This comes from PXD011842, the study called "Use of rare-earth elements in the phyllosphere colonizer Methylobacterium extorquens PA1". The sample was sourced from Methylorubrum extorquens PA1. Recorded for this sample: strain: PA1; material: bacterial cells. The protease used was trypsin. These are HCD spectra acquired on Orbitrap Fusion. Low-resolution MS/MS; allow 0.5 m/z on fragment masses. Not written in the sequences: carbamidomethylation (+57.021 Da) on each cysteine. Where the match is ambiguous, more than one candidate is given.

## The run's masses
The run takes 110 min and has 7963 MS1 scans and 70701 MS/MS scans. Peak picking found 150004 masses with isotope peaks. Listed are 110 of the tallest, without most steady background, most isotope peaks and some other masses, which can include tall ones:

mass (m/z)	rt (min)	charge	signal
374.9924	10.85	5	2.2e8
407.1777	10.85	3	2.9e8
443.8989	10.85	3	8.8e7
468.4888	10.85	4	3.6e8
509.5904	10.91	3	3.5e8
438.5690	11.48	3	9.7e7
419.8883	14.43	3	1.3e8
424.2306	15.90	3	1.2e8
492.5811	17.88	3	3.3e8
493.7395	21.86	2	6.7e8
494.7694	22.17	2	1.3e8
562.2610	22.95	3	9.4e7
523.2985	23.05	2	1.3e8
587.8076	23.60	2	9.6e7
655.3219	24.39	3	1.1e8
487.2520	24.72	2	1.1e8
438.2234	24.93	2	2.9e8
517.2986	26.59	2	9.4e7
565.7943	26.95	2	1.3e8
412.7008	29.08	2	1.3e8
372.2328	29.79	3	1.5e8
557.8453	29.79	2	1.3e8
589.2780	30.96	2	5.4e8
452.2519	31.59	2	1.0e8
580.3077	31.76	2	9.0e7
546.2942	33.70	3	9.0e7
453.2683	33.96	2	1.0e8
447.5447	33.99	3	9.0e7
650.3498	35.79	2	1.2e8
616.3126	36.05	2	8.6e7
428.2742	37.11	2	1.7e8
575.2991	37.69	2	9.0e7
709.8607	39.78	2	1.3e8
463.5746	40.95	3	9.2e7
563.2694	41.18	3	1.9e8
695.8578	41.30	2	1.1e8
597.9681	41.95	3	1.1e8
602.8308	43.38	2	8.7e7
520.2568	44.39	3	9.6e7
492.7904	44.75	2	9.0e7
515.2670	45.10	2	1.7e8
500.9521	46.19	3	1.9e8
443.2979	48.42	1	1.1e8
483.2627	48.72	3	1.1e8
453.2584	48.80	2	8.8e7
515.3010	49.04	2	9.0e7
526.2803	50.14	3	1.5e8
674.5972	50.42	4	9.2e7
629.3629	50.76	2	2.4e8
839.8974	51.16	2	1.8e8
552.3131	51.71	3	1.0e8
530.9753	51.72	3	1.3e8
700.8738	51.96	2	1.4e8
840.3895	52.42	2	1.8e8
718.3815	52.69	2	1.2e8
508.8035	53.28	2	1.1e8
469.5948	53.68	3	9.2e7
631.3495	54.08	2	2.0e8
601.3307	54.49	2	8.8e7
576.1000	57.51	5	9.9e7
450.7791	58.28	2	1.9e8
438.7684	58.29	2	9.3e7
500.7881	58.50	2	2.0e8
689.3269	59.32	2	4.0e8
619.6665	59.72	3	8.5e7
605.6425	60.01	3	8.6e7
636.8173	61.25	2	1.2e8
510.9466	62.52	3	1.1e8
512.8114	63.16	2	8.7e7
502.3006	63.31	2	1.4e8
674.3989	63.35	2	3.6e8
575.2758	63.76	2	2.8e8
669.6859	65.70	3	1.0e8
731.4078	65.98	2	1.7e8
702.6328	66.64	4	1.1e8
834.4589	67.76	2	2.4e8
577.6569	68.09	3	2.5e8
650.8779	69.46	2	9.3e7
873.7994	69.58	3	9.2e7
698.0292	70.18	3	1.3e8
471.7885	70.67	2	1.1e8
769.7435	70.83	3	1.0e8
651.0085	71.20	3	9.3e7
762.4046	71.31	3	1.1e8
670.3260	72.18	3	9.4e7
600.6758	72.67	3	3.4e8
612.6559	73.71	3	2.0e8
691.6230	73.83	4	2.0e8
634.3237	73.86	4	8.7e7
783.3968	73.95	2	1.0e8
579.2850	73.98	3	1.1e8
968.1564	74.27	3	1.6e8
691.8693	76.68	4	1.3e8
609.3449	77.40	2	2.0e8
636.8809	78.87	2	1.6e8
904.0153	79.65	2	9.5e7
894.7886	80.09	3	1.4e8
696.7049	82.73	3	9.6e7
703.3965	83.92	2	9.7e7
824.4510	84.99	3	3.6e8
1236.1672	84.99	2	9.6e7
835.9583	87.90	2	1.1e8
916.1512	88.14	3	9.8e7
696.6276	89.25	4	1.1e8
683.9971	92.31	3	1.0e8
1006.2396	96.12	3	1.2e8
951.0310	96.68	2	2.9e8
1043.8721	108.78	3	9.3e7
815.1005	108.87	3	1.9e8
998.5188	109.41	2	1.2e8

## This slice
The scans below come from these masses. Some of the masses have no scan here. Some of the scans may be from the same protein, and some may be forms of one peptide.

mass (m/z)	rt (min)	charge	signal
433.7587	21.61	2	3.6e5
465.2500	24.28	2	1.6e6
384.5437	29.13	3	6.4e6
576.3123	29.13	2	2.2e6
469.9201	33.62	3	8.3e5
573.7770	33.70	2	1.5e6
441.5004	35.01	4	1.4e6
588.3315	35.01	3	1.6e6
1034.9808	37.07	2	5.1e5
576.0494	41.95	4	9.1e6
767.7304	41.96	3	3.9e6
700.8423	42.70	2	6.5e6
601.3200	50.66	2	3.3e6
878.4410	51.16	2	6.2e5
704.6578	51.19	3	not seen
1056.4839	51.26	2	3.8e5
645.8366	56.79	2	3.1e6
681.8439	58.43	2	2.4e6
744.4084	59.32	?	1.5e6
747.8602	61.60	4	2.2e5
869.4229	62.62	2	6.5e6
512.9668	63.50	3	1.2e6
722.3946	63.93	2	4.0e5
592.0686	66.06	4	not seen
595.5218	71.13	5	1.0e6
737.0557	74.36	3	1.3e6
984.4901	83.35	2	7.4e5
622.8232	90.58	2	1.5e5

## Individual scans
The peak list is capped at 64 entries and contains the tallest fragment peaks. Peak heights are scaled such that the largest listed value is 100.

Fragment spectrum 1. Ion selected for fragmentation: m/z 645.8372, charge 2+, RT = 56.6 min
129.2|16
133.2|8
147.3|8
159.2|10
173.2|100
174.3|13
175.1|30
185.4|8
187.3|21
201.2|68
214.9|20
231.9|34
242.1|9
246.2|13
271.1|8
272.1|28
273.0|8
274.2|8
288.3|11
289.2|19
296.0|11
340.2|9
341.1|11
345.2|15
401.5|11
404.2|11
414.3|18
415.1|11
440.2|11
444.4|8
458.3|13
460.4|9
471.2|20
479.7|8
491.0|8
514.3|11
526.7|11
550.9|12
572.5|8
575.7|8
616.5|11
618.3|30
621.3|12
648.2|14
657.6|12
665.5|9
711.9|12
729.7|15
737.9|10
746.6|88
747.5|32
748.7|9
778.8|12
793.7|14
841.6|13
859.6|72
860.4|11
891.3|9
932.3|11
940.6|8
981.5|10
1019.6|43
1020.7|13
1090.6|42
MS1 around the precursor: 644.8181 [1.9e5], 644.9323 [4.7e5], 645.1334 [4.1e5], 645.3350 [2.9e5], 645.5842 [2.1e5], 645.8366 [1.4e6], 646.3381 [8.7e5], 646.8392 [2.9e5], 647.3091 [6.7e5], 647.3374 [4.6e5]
Peak assignments:
ion	m/z
a2	173.2
y1	175.1
b2	201.2
y2-NH3	271.1
b3	272.1
y2	288.3
y3	401.5
a4	404.2
b4-H2O	414.3
y4	458.3
y5	618.3
y6	746.6
y6 iso1	747.5
y7	859.6
y7 iso1	860.4
y8	1019.6
y8 iso1	1020.7
y9	1090.6
Call: SIACLQCGLIR 99%

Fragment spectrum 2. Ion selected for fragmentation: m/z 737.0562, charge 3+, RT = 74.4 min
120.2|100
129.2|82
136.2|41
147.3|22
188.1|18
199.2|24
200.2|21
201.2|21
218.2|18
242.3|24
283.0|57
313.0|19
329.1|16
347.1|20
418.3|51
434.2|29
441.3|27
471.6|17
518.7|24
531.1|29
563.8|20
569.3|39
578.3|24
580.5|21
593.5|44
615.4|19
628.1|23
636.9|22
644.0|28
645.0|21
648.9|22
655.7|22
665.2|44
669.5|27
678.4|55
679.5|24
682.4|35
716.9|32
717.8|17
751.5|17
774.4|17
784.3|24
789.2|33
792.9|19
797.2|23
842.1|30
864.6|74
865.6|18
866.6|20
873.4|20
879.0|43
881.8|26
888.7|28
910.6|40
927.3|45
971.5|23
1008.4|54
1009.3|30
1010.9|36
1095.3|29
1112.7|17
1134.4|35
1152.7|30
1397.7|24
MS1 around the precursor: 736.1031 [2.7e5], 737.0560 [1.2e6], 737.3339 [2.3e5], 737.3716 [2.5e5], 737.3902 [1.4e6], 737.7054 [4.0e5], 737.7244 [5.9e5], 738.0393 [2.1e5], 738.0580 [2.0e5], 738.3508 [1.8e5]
Peak assignments:
ion	m/z
F immonium	120.2
y1-H2O	129.2
y1	147.3
y2	218.2
b2	242.3
b3	313.0
y3-H2O	329.1
y3	347.1
y4	418.3
b5	441.3
y5	531.1
b6	569.3
y6	678.4
y6 iso1	679.5
b7	682.4
y8	864.6
y8 iso1	865.6
b9	910.6
y10	1008.4
y10 iso1	1009.3
y11	1095.3
y12	1152.7
Call: LKAGAQLLDFGSGSGEFLAEAK 99%

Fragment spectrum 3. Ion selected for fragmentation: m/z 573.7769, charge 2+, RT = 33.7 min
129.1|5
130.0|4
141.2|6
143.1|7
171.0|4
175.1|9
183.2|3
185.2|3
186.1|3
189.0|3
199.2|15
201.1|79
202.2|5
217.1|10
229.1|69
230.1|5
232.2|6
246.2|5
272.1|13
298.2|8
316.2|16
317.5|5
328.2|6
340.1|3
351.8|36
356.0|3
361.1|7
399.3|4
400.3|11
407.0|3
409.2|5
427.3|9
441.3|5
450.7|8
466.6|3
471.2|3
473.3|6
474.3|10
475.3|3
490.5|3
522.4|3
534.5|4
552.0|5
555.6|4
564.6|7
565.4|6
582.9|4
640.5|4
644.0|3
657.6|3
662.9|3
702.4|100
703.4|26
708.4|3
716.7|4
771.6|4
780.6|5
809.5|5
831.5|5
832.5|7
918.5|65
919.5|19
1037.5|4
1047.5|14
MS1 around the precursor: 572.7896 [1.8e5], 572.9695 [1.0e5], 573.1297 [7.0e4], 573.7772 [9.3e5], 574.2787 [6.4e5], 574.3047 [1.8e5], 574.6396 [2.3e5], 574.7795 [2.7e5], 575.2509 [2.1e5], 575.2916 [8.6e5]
Peak assignments:
ion	m/z
y1	175.1
a2	201.1
b2	229.1
y2	232.2
b3-H2O	298.2
b3	316.2
y6++	351.8
y3	361.1
b4-H2O	427.3
y8-H2O++	450.7
y4	474.3
y4 iso1	475.3
y6	702.4
y6 iso1	703.4
y7	831.5
y8	918.5
y8 iso1	919.5
y9	1047.5
Call: VESEPMLEGR 99%

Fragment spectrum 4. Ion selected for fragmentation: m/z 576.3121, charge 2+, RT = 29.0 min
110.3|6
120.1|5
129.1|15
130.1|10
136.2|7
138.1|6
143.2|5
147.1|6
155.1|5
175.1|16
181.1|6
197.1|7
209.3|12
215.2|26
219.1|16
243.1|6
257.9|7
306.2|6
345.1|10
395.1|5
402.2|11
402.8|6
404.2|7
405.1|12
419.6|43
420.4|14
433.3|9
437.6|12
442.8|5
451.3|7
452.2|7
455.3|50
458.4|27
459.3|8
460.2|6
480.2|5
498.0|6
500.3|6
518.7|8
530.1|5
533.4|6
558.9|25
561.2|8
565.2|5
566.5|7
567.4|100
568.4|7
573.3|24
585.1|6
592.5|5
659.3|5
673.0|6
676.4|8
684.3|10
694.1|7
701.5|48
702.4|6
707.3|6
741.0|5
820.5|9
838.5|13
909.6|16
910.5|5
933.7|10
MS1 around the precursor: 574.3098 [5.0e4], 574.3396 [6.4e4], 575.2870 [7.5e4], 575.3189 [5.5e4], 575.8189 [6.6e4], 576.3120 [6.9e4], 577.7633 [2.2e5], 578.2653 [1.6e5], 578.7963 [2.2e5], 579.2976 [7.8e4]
Peak assignments:
ion	m/z
y1	175.1
a2	215.2
y7++	419.6
b4-H2O	433.3
b4	451.3
y8++	455.3
y4	458.4
y4 iso1	459.3
b5-H2O	561.2
parent-H2O++	567.4
y5	573.3
b6-H2O	676.4
y6-NH3	684.3
y6	701.5
y6 iso1	702.4
y7-H2O	820.5
y7	838.5
y8	909.6
y8 iso1	910.5
Call: EIAHQDIGLR 99%

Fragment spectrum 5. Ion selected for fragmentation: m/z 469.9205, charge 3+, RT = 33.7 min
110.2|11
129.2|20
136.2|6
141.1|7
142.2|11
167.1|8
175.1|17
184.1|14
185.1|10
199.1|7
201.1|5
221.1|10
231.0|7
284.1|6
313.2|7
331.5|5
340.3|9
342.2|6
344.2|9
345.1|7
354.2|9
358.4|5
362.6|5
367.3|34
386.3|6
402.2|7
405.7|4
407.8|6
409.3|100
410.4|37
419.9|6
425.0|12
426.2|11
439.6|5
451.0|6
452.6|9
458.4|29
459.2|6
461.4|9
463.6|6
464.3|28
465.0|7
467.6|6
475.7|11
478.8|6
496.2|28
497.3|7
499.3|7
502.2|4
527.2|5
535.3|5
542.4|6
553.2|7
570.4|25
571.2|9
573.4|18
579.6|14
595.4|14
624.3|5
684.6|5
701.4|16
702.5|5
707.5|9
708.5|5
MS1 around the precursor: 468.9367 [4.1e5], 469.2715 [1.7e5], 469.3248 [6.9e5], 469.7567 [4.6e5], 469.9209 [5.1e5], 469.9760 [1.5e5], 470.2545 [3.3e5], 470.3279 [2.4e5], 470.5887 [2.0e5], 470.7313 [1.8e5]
Against scan 4, this peptide measures about 256.13 Da heavier. Shared peaks include scan 4's y1, y4, y5, y6 and y7++. Moved by the same mass: that scan's b4 to 707.5 (b6 here).
Peak assignments:
ion	m/z
H immonium	110.2
b2++	129.2
y1	175.1
b6++	354.2
b3	386.3
b7-H2O++	409.3
y7++	419.9
y4	458.4
parent-H2O+++	464.3
b8++	475.7
b4	499.3
b5	570.4
b5 iso1	571.2
y5	573.4
y6	701.4
y6 iso1	702.5
b6	707.5
b6 iso1	708.5
Call: [+43.0058]-GREIAHQDIGLR 60%; or something else 40%

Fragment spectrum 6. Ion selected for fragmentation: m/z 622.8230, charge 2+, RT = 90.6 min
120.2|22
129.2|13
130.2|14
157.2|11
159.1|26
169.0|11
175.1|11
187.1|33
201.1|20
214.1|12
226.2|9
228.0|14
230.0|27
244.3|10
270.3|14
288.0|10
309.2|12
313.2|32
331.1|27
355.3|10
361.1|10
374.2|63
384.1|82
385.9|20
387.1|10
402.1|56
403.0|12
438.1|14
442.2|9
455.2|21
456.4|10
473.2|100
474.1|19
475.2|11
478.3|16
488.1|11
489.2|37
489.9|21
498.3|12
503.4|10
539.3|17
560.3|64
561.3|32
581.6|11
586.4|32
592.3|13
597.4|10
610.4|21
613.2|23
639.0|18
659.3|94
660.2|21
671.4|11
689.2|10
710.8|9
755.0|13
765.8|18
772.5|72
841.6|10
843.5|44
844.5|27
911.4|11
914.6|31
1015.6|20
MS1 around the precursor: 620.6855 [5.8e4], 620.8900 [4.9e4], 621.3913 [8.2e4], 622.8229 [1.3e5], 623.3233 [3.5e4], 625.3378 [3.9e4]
Peak assignments:
ion	m/z
W immonium	159.1
y1	175.1
b1	230.0
b2-H2O	313.2
b2	331.1
y3 or a3	374.2
b3-H2O	384.1
b3	402.1
b3 iso1	403.0
b4-H2O	455.2
b4	473.2
b4 iso1	474.1
y4	489.2
y5	560.3
y6	659.3
y6 iso1	660.2
y7	772.5
y8	843.5
y8 iso1	844.5
y9	914.6
y10	1015.6
Call: [+43.0058]-WTAALVADAQR 90%

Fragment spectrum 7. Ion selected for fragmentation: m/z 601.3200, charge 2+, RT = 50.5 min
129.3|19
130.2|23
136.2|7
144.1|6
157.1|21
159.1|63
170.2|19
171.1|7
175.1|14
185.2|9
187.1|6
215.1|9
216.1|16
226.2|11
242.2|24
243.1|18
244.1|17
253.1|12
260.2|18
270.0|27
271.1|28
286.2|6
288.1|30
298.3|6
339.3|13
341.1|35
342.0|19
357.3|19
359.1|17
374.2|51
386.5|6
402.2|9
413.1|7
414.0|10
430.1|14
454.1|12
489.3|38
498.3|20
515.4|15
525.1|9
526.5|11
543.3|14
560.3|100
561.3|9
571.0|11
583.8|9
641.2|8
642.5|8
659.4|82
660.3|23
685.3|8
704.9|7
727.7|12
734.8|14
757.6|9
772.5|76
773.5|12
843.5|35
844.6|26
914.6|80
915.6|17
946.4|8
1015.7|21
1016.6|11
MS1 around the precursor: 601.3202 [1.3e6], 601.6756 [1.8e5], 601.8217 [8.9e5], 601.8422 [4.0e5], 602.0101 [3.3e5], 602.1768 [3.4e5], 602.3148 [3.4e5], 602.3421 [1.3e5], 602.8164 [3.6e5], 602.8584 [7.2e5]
Against scan 6, the neutral mass is about 43.01 Da lighter. Recurring here: that scan's y1, y4, y5, y6, y7, y8, y9 and y10. Shifted by that mass: that scan's b2 to 288.1, b3 to 359.1, b4 to 430.1.
Peak assignments:
ion	m/z
y1-H2O	157.1
y1	175.1
a2	260.2
y2-NH3	286.2
b2	288.1
y3-NH3	357.3
b3	359.1
y3	374.2
a4	402.2
b4	430.1
y4	489.3
b5 or y5-NH3	543.3
y5	560.3
y5 iso1	561.3
b6	642.5
y6	659.4
y6 iso1	660.3
y7	772.5
y7 iso1	773.5
y8	843.5
y9	914.6
y9 iso1	915.6
y10	1015.7
y10 iso1	1016.6
Call: WTAALVADAQR 99%

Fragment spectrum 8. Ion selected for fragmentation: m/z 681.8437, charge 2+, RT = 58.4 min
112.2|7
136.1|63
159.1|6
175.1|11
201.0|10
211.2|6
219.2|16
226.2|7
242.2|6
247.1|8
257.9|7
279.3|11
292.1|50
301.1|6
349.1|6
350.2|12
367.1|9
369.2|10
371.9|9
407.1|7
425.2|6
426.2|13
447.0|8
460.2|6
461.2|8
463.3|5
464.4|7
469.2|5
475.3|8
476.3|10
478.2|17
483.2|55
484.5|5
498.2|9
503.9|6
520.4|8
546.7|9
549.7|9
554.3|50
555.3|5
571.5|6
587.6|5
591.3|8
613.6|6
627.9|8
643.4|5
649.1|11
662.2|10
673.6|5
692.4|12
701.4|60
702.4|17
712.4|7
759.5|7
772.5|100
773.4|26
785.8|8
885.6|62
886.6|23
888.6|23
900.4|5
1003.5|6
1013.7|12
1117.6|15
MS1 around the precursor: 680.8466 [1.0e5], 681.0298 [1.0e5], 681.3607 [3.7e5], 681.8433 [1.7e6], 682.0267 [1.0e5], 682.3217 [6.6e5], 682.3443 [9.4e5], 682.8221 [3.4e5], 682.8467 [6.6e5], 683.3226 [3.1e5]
Peak assignments:
ion	m/z
Y immonium	136.1
a2	159.1
y1	175.1
b3	350.2
y3	369.2
y4	426.2
b4-H2O	460.2
b4-NH3	461.2
b4	478.2
y5	483.2
y6	554.3
y6 iso1	555.3
b5	591.3
b6	662.2
y7	701.4
y7 iso1	702.4
y8	772.5
y8 iso1	773.4
y9	885.6
y9 iso1	886.6
y10	1013.7
Call: ADYQLAFAGGPPR 99%

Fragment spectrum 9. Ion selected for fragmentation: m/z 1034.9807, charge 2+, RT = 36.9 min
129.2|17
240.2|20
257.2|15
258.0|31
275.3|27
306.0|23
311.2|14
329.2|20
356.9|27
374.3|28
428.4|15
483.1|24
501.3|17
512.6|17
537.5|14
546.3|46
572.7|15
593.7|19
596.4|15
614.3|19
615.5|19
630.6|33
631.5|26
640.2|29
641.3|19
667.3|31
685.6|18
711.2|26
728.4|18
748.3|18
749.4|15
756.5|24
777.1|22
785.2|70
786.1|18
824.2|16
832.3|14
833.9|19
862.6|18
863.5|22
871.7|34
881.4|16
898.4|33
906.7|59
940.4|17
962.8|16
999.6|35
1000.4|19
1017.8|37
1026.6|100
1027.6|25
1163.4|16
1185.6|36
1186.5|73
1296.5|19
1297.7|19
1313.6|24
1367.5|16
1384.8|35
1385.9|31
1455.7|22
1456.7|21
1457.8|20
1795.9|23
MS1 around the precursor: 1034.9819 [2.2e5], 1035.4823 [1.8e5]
Peak assignments:
ion	m/z
y1-H2O	129.2
b3-H2O	240.2
y2-H2O	257.2
b3	258.0
y2	275.3
b4-H2O	311.2
b4	329.2
y3	374.3
b6-H2O	483.1
b6	501.3
y5	546.3
b7-H2O	596.4
b7	614.3
b8-H2O	667.3
b8	685.6
a9 or y14++	728.4
y7	748.3
b9	756.5
y15++	785.2
y18++	906.7
y9	999.6
y9 iso1	1000.4
y11	1185.6
y12-NH3	1296.5
y12-NH3 iso1	1297.7
y12	1313.6
y13-NH3	1367.5
y13	1384.8
y13 iso1	1385.9
y14	1455.7
y14 iso1	1456.7
Call: GSLAGDLAAQGEHNSDGDVQK 99%

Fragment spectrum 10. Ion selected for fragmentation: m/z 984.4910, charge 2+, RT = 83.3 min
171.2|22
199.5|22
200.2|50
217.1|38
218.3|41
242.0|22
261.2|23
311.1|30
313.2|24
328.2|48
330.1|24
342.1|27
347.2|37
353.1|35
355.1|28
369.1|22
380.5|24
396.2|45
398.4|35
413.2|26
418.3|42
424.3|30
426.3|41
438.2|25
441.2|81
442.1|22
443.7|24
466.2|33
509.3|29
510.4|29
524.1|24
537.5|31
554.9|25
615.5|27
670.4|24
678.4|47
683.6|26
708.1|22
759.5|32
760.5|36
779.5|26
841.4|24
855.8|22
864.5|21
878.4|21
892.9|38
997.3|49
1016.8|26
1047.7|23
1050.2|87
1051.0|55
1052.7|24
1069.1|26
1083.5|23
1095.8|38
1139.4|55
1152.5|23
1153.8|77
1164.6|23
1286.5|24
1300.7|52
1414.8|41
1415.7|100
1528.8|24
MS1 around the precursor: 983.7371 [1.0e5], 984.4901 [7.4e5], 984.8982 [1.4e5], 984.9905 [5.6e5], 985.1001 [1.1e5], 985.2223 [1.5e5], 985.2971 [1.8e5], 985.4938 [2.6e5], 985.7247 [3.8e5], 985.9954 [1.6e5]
Compared with scan 2, this peptide measures about 241.18 Da lighter. Recurring here: scan 2's y2, y3, y4, y6, y8, y11 and y12. Moved by the same mass: scan 2's b5 to 200.2 (b3 here), b6 to 328.2 (b4 here), b7 to 441.2 (b5 here).
Peak assignments:
ion	m/z
b3	200.2
y2	218.3
b4-NH3	311.1
b4	328.2
y3-NH3	330.1
y3	347.2
a5	413.2
y4	418.3
b5-NH3	424.3
b5	441.2
b5 iso1	442.1
y6	678.4
y14++	708.1
y8	864.5
y11	1095.8
y12	1152.5
y14	1414.8
Call: AGAQLLDFGSGSGEFLAEAK 99%

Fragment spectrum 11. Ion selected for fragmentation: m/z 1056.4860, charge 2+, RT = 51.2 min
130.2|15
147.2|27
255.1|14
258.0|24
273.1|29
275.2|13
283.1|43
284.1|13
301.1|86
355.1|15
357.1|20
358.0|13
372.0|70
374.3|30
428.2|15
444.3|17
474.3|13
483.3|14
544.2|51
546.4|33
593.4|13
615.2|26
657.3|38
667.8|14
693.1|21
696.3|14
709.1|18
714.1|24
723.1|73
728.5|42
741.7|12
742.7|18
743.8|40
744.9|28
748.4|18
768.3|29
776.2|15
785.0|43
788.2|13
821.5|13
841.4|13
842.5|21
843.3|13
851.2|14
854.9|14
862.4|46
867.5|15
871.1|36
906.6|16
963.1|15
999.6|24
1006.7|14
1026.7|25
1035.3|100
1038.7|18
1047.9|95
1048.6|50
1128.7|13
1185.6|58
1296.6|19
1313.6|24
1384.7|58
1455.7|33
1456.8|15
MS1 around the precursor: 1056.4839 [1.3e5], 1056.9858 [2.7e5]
Relative to scan 9, the neutral mass is about 43.01 Da heavier. Shared peaks include scan 9's y7, y9, y11, y12, y13, y14, y15++ and y18++. Shifted by that mass: that scan's b3 to 301.1, b6 to 544.2.
Peak assignments:
ion	m/z
y1-NH3	130.2
y1	147.2
a3	273.1
y2	275.2
b3	301.1
y3	374.3
b6	544.2
y5	546.4
y11++	593.4
b7 or y12++	657.3
y13++	693.1
b8 or y14++	728.5
y7	748.4
y15++	785.0
y16++	842.5
y8	862.4
y17++	871.1
y18++	906.6
y19++	963.1
y9	999.6
y20++	1006.7
parent-H2O++	1047.9
y10	1128.7
y11	1185.6
y12-NH3	1296.6
y12	1313.6
y13	1384.7
y14	1455.7
y14 iso1	1456.8
Call: [+43.0058]-GSLAGDLAAQGEHNSDGDVQK 90%

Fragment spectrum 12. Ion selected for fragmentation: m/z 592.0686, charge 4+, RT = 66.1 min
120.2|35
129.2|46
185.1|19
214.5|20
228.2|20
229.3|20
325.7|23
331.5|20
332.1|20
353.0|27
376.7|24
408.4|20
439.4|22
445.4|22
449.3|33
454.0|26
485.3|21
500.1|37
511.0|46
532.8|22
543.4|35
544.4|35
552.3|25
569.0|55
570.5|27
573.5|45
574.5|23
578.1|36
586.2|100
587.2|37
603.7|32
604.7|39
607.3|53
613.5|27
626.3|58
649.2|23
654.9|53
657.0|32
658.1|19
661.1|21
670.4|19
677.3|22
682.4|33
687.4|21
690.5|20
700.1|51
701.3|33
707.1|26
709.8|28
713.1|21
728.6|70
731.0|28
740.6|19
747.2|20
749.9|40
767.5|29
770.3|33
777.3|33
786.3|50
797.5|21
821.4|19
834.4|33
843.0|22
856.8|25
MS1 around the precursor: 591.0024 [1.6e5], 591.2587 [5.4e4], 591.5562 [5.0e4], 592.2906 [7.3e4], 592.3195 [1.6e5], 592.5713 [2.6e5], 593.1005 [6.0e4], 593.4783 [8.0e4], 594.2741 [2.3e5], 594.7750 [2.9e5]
Compared with scan 2, this peptide measures about 156.10 Da heavier. Shared peaks include scan 2's b7. Moved by the same mass: scan 2's y5 to 687.4 (y6 here), y6 to 834.4 (y7 here).
Peak assignments:
ion	m/z
F immonium	120.2
y4-H2O	485.3
b6-NH3	552.3
y12++	626.3
y13++	654.9
b7	682.4
y6	687.4
y14++	728.6
y15++	786.3
y7	834.4
Call: LKAGAQLLDFGSGSGEFLAEAKR 98%

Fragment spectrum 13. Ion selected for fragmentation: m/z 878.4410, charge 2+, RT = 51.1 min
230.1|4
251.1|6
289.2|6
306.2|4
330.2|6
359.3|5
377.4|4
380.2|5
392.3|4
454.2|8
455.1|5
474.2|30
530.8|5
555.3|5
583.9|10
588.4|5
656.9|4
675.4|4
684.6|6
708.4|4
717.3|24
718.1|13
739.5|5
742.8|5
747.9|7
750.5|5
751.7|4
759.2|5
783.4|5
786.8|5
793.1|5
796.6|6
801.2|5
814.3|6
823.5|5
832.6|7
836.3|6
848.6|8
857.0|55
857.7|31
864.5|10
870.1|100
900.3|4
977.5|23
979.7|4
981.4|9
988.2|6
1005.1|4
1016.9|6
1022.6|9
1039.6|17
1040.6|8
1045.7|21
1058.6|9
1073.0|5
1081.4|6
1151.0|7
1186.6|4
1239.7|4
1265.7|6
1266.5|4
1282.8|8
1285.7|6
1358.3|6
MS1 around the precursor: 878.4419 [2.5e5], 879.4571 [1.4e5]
Peak assignments:
ion	m/z
y2	289.2
b4-NH3	454.2
y4	474.2
y6	717.3
y6 iso1	718.1
y7-H2O	814.3
y7	832.6
b9-NH3	1022.6
b9	1039.6
b9 iso1	1040.6
y9	1058.6
y10	1186.6
b11-NH3	1265.7
b11-NH3 iso1	1266.5
b11	1282.8
y11	1285.7
Call: [+43.0058]-GVRDVQLIDQDGQNR 60%; or something else 40%

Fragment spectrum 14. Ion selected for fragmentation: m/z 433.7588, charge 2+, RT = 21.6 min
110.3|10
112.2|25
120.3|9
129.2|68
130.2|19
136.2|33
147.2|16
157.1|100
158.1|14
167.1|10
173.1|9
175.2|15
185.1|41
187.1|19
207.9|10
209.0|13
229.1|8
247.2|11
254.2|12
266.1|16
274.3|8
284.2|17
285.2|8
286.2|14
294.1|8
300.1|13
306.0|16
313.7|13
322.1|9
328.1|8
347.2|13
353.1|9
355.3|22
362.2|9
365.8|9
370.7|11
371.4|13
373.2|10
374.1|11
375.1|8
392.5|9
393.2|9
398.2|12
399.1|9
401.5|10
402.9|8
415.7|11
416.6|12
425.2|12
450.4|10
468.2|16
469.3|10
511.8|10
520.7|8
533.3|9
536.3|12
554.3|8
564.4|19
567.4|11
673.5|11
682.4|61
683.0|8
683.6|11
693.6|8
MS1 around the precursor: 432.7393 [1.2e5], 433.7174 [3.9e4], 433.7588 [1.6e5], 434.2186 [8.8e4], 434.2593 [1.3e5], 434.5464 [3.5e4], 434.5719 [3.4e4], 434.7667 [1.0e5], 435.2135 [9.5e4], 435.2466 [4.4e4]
Peak assignments:
ion	m/z
y1-H2O	129.2
a2	157.1
b2-H2O	167.1
b2	185.1
y2-H2O	266.1
y2	284.2
b3	300.1
y3	355.3
y4	468.2
y5	567.4
y6	682.4
Call: ALDVIAHK 99%

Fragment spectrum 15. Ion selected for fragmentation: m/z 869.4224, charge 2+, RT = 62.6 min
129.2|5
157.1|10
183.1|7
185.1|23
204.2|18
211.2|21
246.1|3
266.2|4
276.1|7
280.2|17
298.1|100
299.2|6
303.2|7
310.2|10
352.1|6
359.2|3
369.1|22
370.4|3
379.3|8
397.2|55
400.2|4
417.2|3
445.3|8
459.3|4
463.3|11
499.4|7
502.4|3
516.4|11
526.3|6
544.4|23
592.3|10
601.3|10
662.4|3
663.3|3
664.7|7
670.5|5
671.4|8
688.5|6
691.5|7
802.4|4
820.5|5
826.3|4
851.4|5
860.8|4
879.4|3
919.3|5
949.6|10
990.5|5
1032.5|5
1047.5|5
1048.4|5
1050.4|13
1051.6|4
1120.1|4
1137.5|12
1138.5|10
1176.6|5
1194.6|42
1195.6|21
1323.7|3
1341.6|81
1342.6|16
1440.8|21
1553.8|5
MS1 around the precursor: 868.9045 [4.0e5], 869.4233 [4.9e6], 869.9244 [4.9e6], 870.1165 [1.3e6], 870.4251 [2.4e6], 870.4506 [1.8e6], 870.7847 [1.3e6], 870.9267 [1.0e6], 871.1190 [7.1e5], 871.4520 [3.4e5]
Peak assignments:
ion	m/z
y1-H2O	129.2
a2	157.1
b2	185.1
y2	204.2
b3-H2O	280.2
b3	298.1
y3	303.2
a4	369.1
b4-H2O	379.3
b4	397.2
y4-H2O	445.3
y4	463.3
a5	516.4
b5-H2O	526.3
b5	544.4
y5	592.3
b6	601.3
b7-H2O	670.5
b7	688.5
y6	691.5
y7-H2O	802.4
y7	820.5
y8	949.6
y9-H2O	1032.5
b10	1047.5
y9	1050.4
y9 iso1	1051.6
y10	1137.5
y10 iso1	1138.5
y11-H2O	1176.6
y11	1194.6
y11 iso1	1195.6
y12-H2O	1323.7
y12	1341.6
y12 iso1	1342.6
y13	1440.8
y14	1553.8
Call: SPLVFGSTEEVECVGK 99%

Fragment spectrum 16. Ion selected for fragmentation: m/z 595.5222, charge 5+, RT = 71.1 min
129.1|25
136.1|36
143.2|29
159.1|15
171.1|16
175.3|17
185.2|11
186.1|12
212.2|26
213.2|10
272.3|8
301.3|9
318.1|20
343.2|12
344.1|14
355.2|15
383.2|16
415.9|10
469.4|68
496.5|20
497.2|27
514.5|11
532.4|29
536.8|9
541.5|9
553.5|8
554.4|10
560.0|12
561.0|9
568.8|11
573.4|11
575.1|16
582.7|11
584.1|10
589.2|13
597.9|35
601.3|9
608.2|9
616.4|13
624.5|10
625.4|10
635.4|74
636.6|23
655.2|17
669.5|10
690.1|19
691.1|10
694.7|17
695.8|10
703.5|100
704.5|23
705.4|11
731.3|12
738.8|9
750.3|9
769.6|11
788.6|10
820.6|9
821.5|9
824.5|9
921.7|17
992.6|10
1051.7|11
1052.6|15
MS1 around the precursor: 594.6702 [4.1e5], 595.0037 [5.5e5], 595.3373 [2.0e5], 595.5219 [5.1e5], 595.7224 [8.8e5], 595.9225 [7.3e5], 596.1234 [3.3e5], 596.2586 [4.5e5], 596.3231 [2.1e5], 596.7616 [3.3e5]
Peak assignments:
ion	m/z
Y immonium	136.1
W immonium	159.1
y1	175.3
b2	185.2
b5	541.5
y11++	597.9
y5	635.4
y5 iso1	636.6
y12++	655.2
b6	669.5
y13++	703.5
y15++	788.6
y7	820.6
y8	921.7
y9	992.6
b10	1051.7
Call: LAGWLKPDGILYAAVPNMAATGKPPHER 99%

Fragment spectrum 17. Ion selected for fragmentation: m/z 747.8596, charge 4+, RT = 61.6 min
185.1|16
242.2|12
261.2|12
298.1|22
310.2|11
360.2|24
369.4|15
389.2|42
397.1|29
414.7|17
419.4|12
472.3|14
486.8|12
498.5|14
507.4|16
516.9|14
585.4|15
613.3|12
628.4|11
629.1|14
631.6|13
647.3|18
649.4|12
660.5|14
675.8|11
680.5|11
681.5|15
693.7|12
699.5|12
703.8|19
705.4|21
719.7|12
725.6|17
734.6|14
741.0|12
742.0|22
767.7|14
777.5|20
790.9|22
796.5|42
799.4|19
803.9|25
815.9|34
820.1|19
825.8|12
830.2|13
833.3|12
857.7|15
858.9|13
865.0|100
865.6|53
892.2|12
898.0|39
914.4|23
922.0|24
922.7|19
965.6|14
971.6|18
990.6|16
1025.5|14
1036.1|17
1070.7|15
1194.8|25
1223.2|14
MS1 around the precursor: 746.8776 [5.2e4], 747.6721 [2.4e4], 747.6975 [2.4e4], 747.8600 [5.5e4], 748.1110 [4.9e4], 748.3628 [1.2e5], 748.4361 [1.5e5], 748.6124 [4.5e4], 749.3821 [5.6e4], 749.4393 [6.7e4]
Relative to scan 15, the neutral mass is about 1250.58 Da heavier. Recurring here: scan 15's b2, b3 and b4.
Peak assignments:
ion	m/z
b2	185.1
b3	298.1
b4	397.1
y9++	472.3
y12++	699.5
y14++	777.5
b15++	796.5
y22+++	815.9
y15++	857.7
y23+++	865.0
y24+++	898.0
y16++	922.0
y17++	971.6
y18++	1036.1
y21++	1194.8
y22++	1223.2
Call: SPLVFGSTEEVECVGKYYDGRQPSAGR 99%

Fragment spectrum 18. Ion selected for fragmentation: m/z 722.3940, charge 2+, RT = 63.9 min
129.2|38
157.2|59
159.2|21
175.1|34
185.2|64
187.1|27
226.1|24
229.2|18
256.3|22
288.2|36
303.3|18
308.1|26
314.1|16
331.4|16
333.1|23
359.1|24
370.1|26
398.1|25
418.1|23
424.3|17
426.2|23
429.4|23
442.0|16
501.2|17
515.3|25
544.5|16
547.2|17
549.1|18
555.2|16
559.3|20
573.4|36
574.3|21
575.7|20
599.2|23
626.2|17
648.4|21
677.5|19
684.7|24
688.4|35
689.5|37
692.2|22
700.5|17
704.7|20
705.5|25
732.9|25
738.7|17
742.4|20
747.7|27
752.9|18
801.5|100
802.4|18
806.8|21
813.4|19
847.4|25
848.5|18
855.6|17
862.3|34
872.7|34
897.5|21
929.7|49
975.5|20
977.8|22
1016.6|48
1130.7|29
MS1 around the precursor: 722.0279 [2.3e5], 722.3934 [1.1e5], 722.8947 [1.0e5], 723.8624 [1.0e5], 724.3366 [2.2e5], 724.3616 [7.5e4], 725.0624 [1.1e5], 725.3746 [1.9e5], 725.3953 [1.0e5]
Peak assignments:
ion	m/z
a2	157.2
y1	175.1
b2	185.2
b3	256.3
y3-NH3	314.1
y3	331.4
a5	370.1
b5	398.1
y11++	559.3
y6	648.4
y8	862.3
y9	975.5
Call: ALAAAAIDVSETVGR 99%

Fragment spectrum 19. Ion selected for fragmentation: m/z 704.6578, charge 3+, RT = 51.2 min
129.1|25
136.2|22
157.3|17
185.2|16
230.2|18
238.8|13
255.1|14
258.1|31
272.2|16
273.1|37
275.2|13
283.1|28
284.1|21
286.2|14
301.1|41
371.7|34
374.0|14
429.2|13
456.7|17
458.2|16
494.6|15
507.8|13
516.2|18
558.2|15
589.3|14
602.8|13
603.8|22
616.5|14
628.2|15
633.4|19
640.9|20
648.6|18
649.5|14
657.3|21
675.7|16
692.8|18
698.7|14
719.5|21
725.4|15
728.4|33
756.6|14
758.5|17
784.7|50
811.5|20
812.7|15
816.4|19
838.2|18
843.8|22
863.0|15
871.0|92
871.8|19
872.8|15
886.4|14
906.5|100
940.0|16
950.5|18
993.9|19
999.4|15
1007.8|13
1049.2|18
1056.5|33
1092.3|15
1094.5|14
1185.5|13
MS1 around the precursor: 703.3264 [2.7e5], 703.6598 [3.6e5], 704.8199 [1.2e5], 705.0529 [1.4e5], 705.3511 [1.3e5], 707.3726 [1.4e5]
Same neutral mass as scan 11, at another charge and at about the same time. Recurring here: that scan's y2, y3, y9, y11, y13++, y15++, y17++ and y18++.
Peak assignments:
ion	m/z
y2-NH3	258.1
a3	273.1
y2	275.2
b3-H2O	283.1
b3	301.1
y3	374.0
b5	429.2
a6	516.2
b7 or y12++	657.3
y13++	692.8
parent-H2O+++	698.7
y14++ or b8	728.4
y15++	784.7
y17++	871.0
y18++	906.5
y9	999.4
y11	1185.5
Call: [+43.0058]-GSLAGDLAAQGEHNSDGDVQK 80%; or something else 20%

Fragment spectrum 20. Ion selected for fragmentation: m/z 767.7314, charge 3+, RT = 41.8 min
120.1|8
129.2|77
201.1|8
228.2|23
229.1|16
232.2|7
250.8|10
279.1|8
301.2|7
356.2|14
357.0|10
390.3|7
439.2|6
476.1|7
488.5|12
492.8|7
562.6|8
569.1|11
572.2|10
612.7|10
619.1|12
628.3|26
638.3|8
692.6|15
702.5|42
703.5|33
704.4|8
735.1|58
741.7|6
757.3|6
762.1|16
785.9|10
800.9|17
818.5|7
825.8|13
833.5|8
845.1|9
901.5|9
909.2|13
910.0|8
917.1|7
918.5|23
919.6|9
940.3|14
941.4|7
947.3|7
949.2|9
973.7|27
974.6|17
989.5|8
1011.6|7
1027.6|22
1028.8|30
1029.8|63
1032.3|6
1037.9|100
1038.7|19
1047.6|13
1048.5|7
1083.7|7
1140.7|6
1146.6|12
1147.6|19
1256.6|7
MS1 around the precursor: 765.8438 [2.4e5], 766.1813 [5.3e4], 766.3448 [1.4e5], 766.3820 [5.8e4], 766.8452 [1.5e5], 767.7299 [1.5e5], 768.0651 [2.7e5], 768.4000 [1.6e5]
Against scan 3, this peptide measures about 1154.63 Da heavier. Shared peaks include that scan's y2, y6, y8 and y9.
Peak assignments:
ion	m/z
b2	228.2
y2	232.2
b3	356.2
b11-H2O++	619.1
b11++	628.3
y11++	638.3
b12++	692.6
y6	702.5
y19+++	735.1
parent-H2O+++	762.1
b14++	800.9
y8-NH3	901.5
y16++	909.2
y8	918.5
y8 iso1	919.6
y17++	973.7
b9	1027.6
y18++	1037.9
y9	1047.6
y9 iso1	1048.5
y10	1146.6
y11-H2O	1256.6
Call: VKQETQEIAKVESEPMLEGR 90%

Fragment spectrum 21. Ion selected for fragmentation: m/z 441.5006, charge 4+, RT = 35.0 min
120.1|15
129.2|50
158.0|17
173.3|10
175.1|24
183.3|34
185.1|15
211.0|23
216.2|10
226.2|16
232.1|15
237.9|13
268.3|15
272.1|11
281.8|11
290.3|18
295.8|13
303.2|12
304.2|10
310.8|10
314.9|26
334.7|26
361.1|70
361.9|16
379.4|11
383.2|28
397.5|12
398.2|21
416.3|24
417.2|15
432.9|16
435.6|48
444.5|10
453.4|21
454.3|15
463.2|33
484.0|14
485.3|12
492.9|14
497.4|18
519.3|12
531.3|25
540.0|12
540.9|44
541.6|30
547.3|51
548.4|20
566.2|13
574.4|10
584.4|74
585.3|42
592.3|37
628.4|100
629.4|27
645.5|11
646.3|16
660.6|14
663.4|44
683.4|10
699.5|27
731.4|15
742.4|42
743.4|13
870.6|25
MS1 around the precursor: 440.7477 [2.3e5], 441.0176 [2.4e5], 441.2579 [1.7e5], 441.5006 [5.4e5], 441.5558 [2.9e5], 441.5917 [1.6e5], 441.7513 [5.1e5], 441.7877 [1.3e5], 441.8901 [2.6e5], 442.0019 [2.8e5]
Peak assignments:
ion	m/z
b3++	173.3
y1	175.1
y4++	237.9
y2	290.3
y6++	314.9
y3 or y10+++	361.1
b4-H2O	398.2
b4	416.3
y8++	435.6
a5	485.3
y5	531.3
y10++	540.9
b6	584.4
y6	628.4
y6 iso1	629.4
b13++	645.5
b7	683.4
y7	742.4
y7 iso1	743.4
y8	870.6
Call: KTDAPAVPLKNPGLADR 99%

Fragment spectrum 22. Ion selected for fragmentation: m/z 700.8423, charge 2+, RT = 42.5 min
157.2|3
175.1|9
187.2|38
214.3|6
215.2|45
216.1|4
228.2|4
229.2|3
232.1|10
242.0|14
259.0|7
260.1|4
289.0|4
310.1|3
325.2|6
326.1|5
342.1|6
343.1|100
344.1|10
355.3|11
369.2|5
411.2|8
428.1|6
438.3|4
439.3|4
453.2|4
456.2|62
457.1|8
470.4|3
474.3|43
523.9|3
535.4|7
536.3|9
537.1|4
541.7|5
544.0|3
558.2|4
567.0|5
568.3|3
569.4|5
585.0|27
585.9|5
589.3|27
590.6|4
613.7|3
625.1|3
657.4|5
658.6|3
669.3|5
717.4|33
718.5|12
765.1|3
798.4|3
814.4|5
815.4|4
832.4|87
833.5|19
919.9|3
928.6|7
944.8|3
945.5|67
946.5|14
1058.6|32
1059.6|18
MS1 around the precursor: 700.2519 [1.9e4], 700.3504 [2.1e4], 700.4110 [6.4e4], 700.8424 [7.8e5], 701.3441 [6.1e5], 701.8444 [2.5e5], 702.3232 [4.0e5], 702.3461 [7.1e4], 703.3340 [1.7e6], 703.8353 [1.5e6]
Peak assignments:
ion	m/z
y1-H2O	157.2
y1	175.1
a2	187.2
b2	215.2
b3-H2O	325.2
b3	343.1
b4-H2O	438.3
b4-NH3	439.3
b4	456.2
b4 iso1	457.1
y4	474.3
b5	569.4
y10-H2O++	585.0
y5	589.3
y6	717.4
y6 iso1	718.5
y7-H2O	814.4
y7	832.4
y7 iso1	833.5
y8	945.5
y8 iso1	946.5
y9	1058.6
y9 iso1	1059.6
Call: DVQLIDQDGQNR 99%

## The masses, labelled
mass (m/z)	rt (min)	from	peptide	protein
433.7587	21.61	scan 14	ALDVIAHK	fbp
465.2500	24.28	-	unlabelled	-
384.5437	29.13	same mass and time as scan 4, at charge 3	EIAHQDIGLR	infC
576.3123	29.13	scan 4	EIAHQDIGLR	infC
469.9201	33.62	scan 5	[+43.0058]-GREIAHQDIGLR (uncertain)	infC, if the peptide is right
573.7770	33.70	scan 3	VESEPMLEGR	infC
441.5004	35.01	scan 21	KTDAPAVPLKNPGLADR	Methyltransferase type 11 (A0A1S1P267)
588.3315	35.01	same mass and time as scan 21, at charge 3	KTDAPAVPLKNPGLADR	Methyltransferase type 11 (A0A1S1P267)
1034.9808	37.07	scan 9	GSLAGDLAAQGEHNSDGDVQK	fbp
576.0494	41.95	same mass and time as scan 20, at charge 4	VKQETQEIAKVESEPMLEGR	infC
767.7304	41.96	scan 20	VKQETQEIAKVESEPMLEGR	infC
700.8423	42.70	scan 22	DVQLIDQDGQNR	infC
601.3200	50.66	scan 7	WTAALVADAQR	fbp
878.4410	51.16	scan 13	[+43.0058]-GVRDVQLIDQDGQNR (uncertain)	infC, if the peptide is right
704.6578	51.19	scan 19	[+43.0058]-GSLAGDLAAQGEHNSDGDVQK (uncertain)	fbp, if the peptide is right
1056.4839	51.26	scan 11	[+43.0058]-GSLAGDLAAQGEHNSDGDVQK	fbp
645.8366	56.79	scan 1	SIACLQCGLIR	Methyltransferase type 11 (A0A1S1P267)
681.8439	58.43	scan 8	ADYQLAFAGGPPR	Methyltransferase type 11 (A0A1S1P267)
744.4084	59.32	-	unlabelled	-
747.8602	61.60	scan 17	SPLVFGSTEEVECVGKYYDGRQPSAGR	fbp
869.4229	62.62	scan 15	SPLVFGSTEEVECVGK	fbp
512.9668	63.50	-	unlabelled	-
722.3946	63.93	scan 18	ALAAAAIDVSETVGR	fbp
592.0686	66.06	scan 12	LKAGAQLLDFGSGSGEFLAEAKR	Methyltransferase type 11 (A0A1S1P267)
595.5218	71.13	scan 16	LAGWLKPDGILYAAVPNMAATGKPPHER	Methyltransferase type 11 (A0A1S1P267)
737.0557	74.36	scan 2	LKAGAQLLDFGSGSGEFLAEAK	Methyltransferase type 11 (A0A1S1P267)
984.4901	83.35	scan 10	AGAQLLDFGSGSGEFLAEAK	Methyltransferase type 11 (A0A1S1P267)
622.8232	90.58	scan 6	[+43.0058]-WTAALVADAQR	fbp

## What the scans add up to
- Scans 1, 2, 8, 10, 12, 16 and 21: 7 peptides of Methyltransferase type 11 (BK022_08020, A0A1S1P267, Methylorubrum extorquens). These scans cover residues 49-59, 79-91, 112-134, 197-224 and 264-280 of its 323 residues.
- Scans 3, 4, 20 and 22: 4 peptides of Translation initiation factor IF-3 (infC, B7KV98, Methylorubrum extorquens). These scans cover residues 20-31, 131-140 and 145-164 of its 173 residues. Scans 5 and 13 may belong here too.
- Scans 6, 7, 9, 11, 14, 15, 17 and 18: 6 peptides of Fructose-1,6-bisphosphatase class 1 (fbp, A9W1C8, Methylorubrum extorquens). These scans cover residues 32-75, 238-248 and 310-336 of its 348 residues. Scan 19 may belong here too.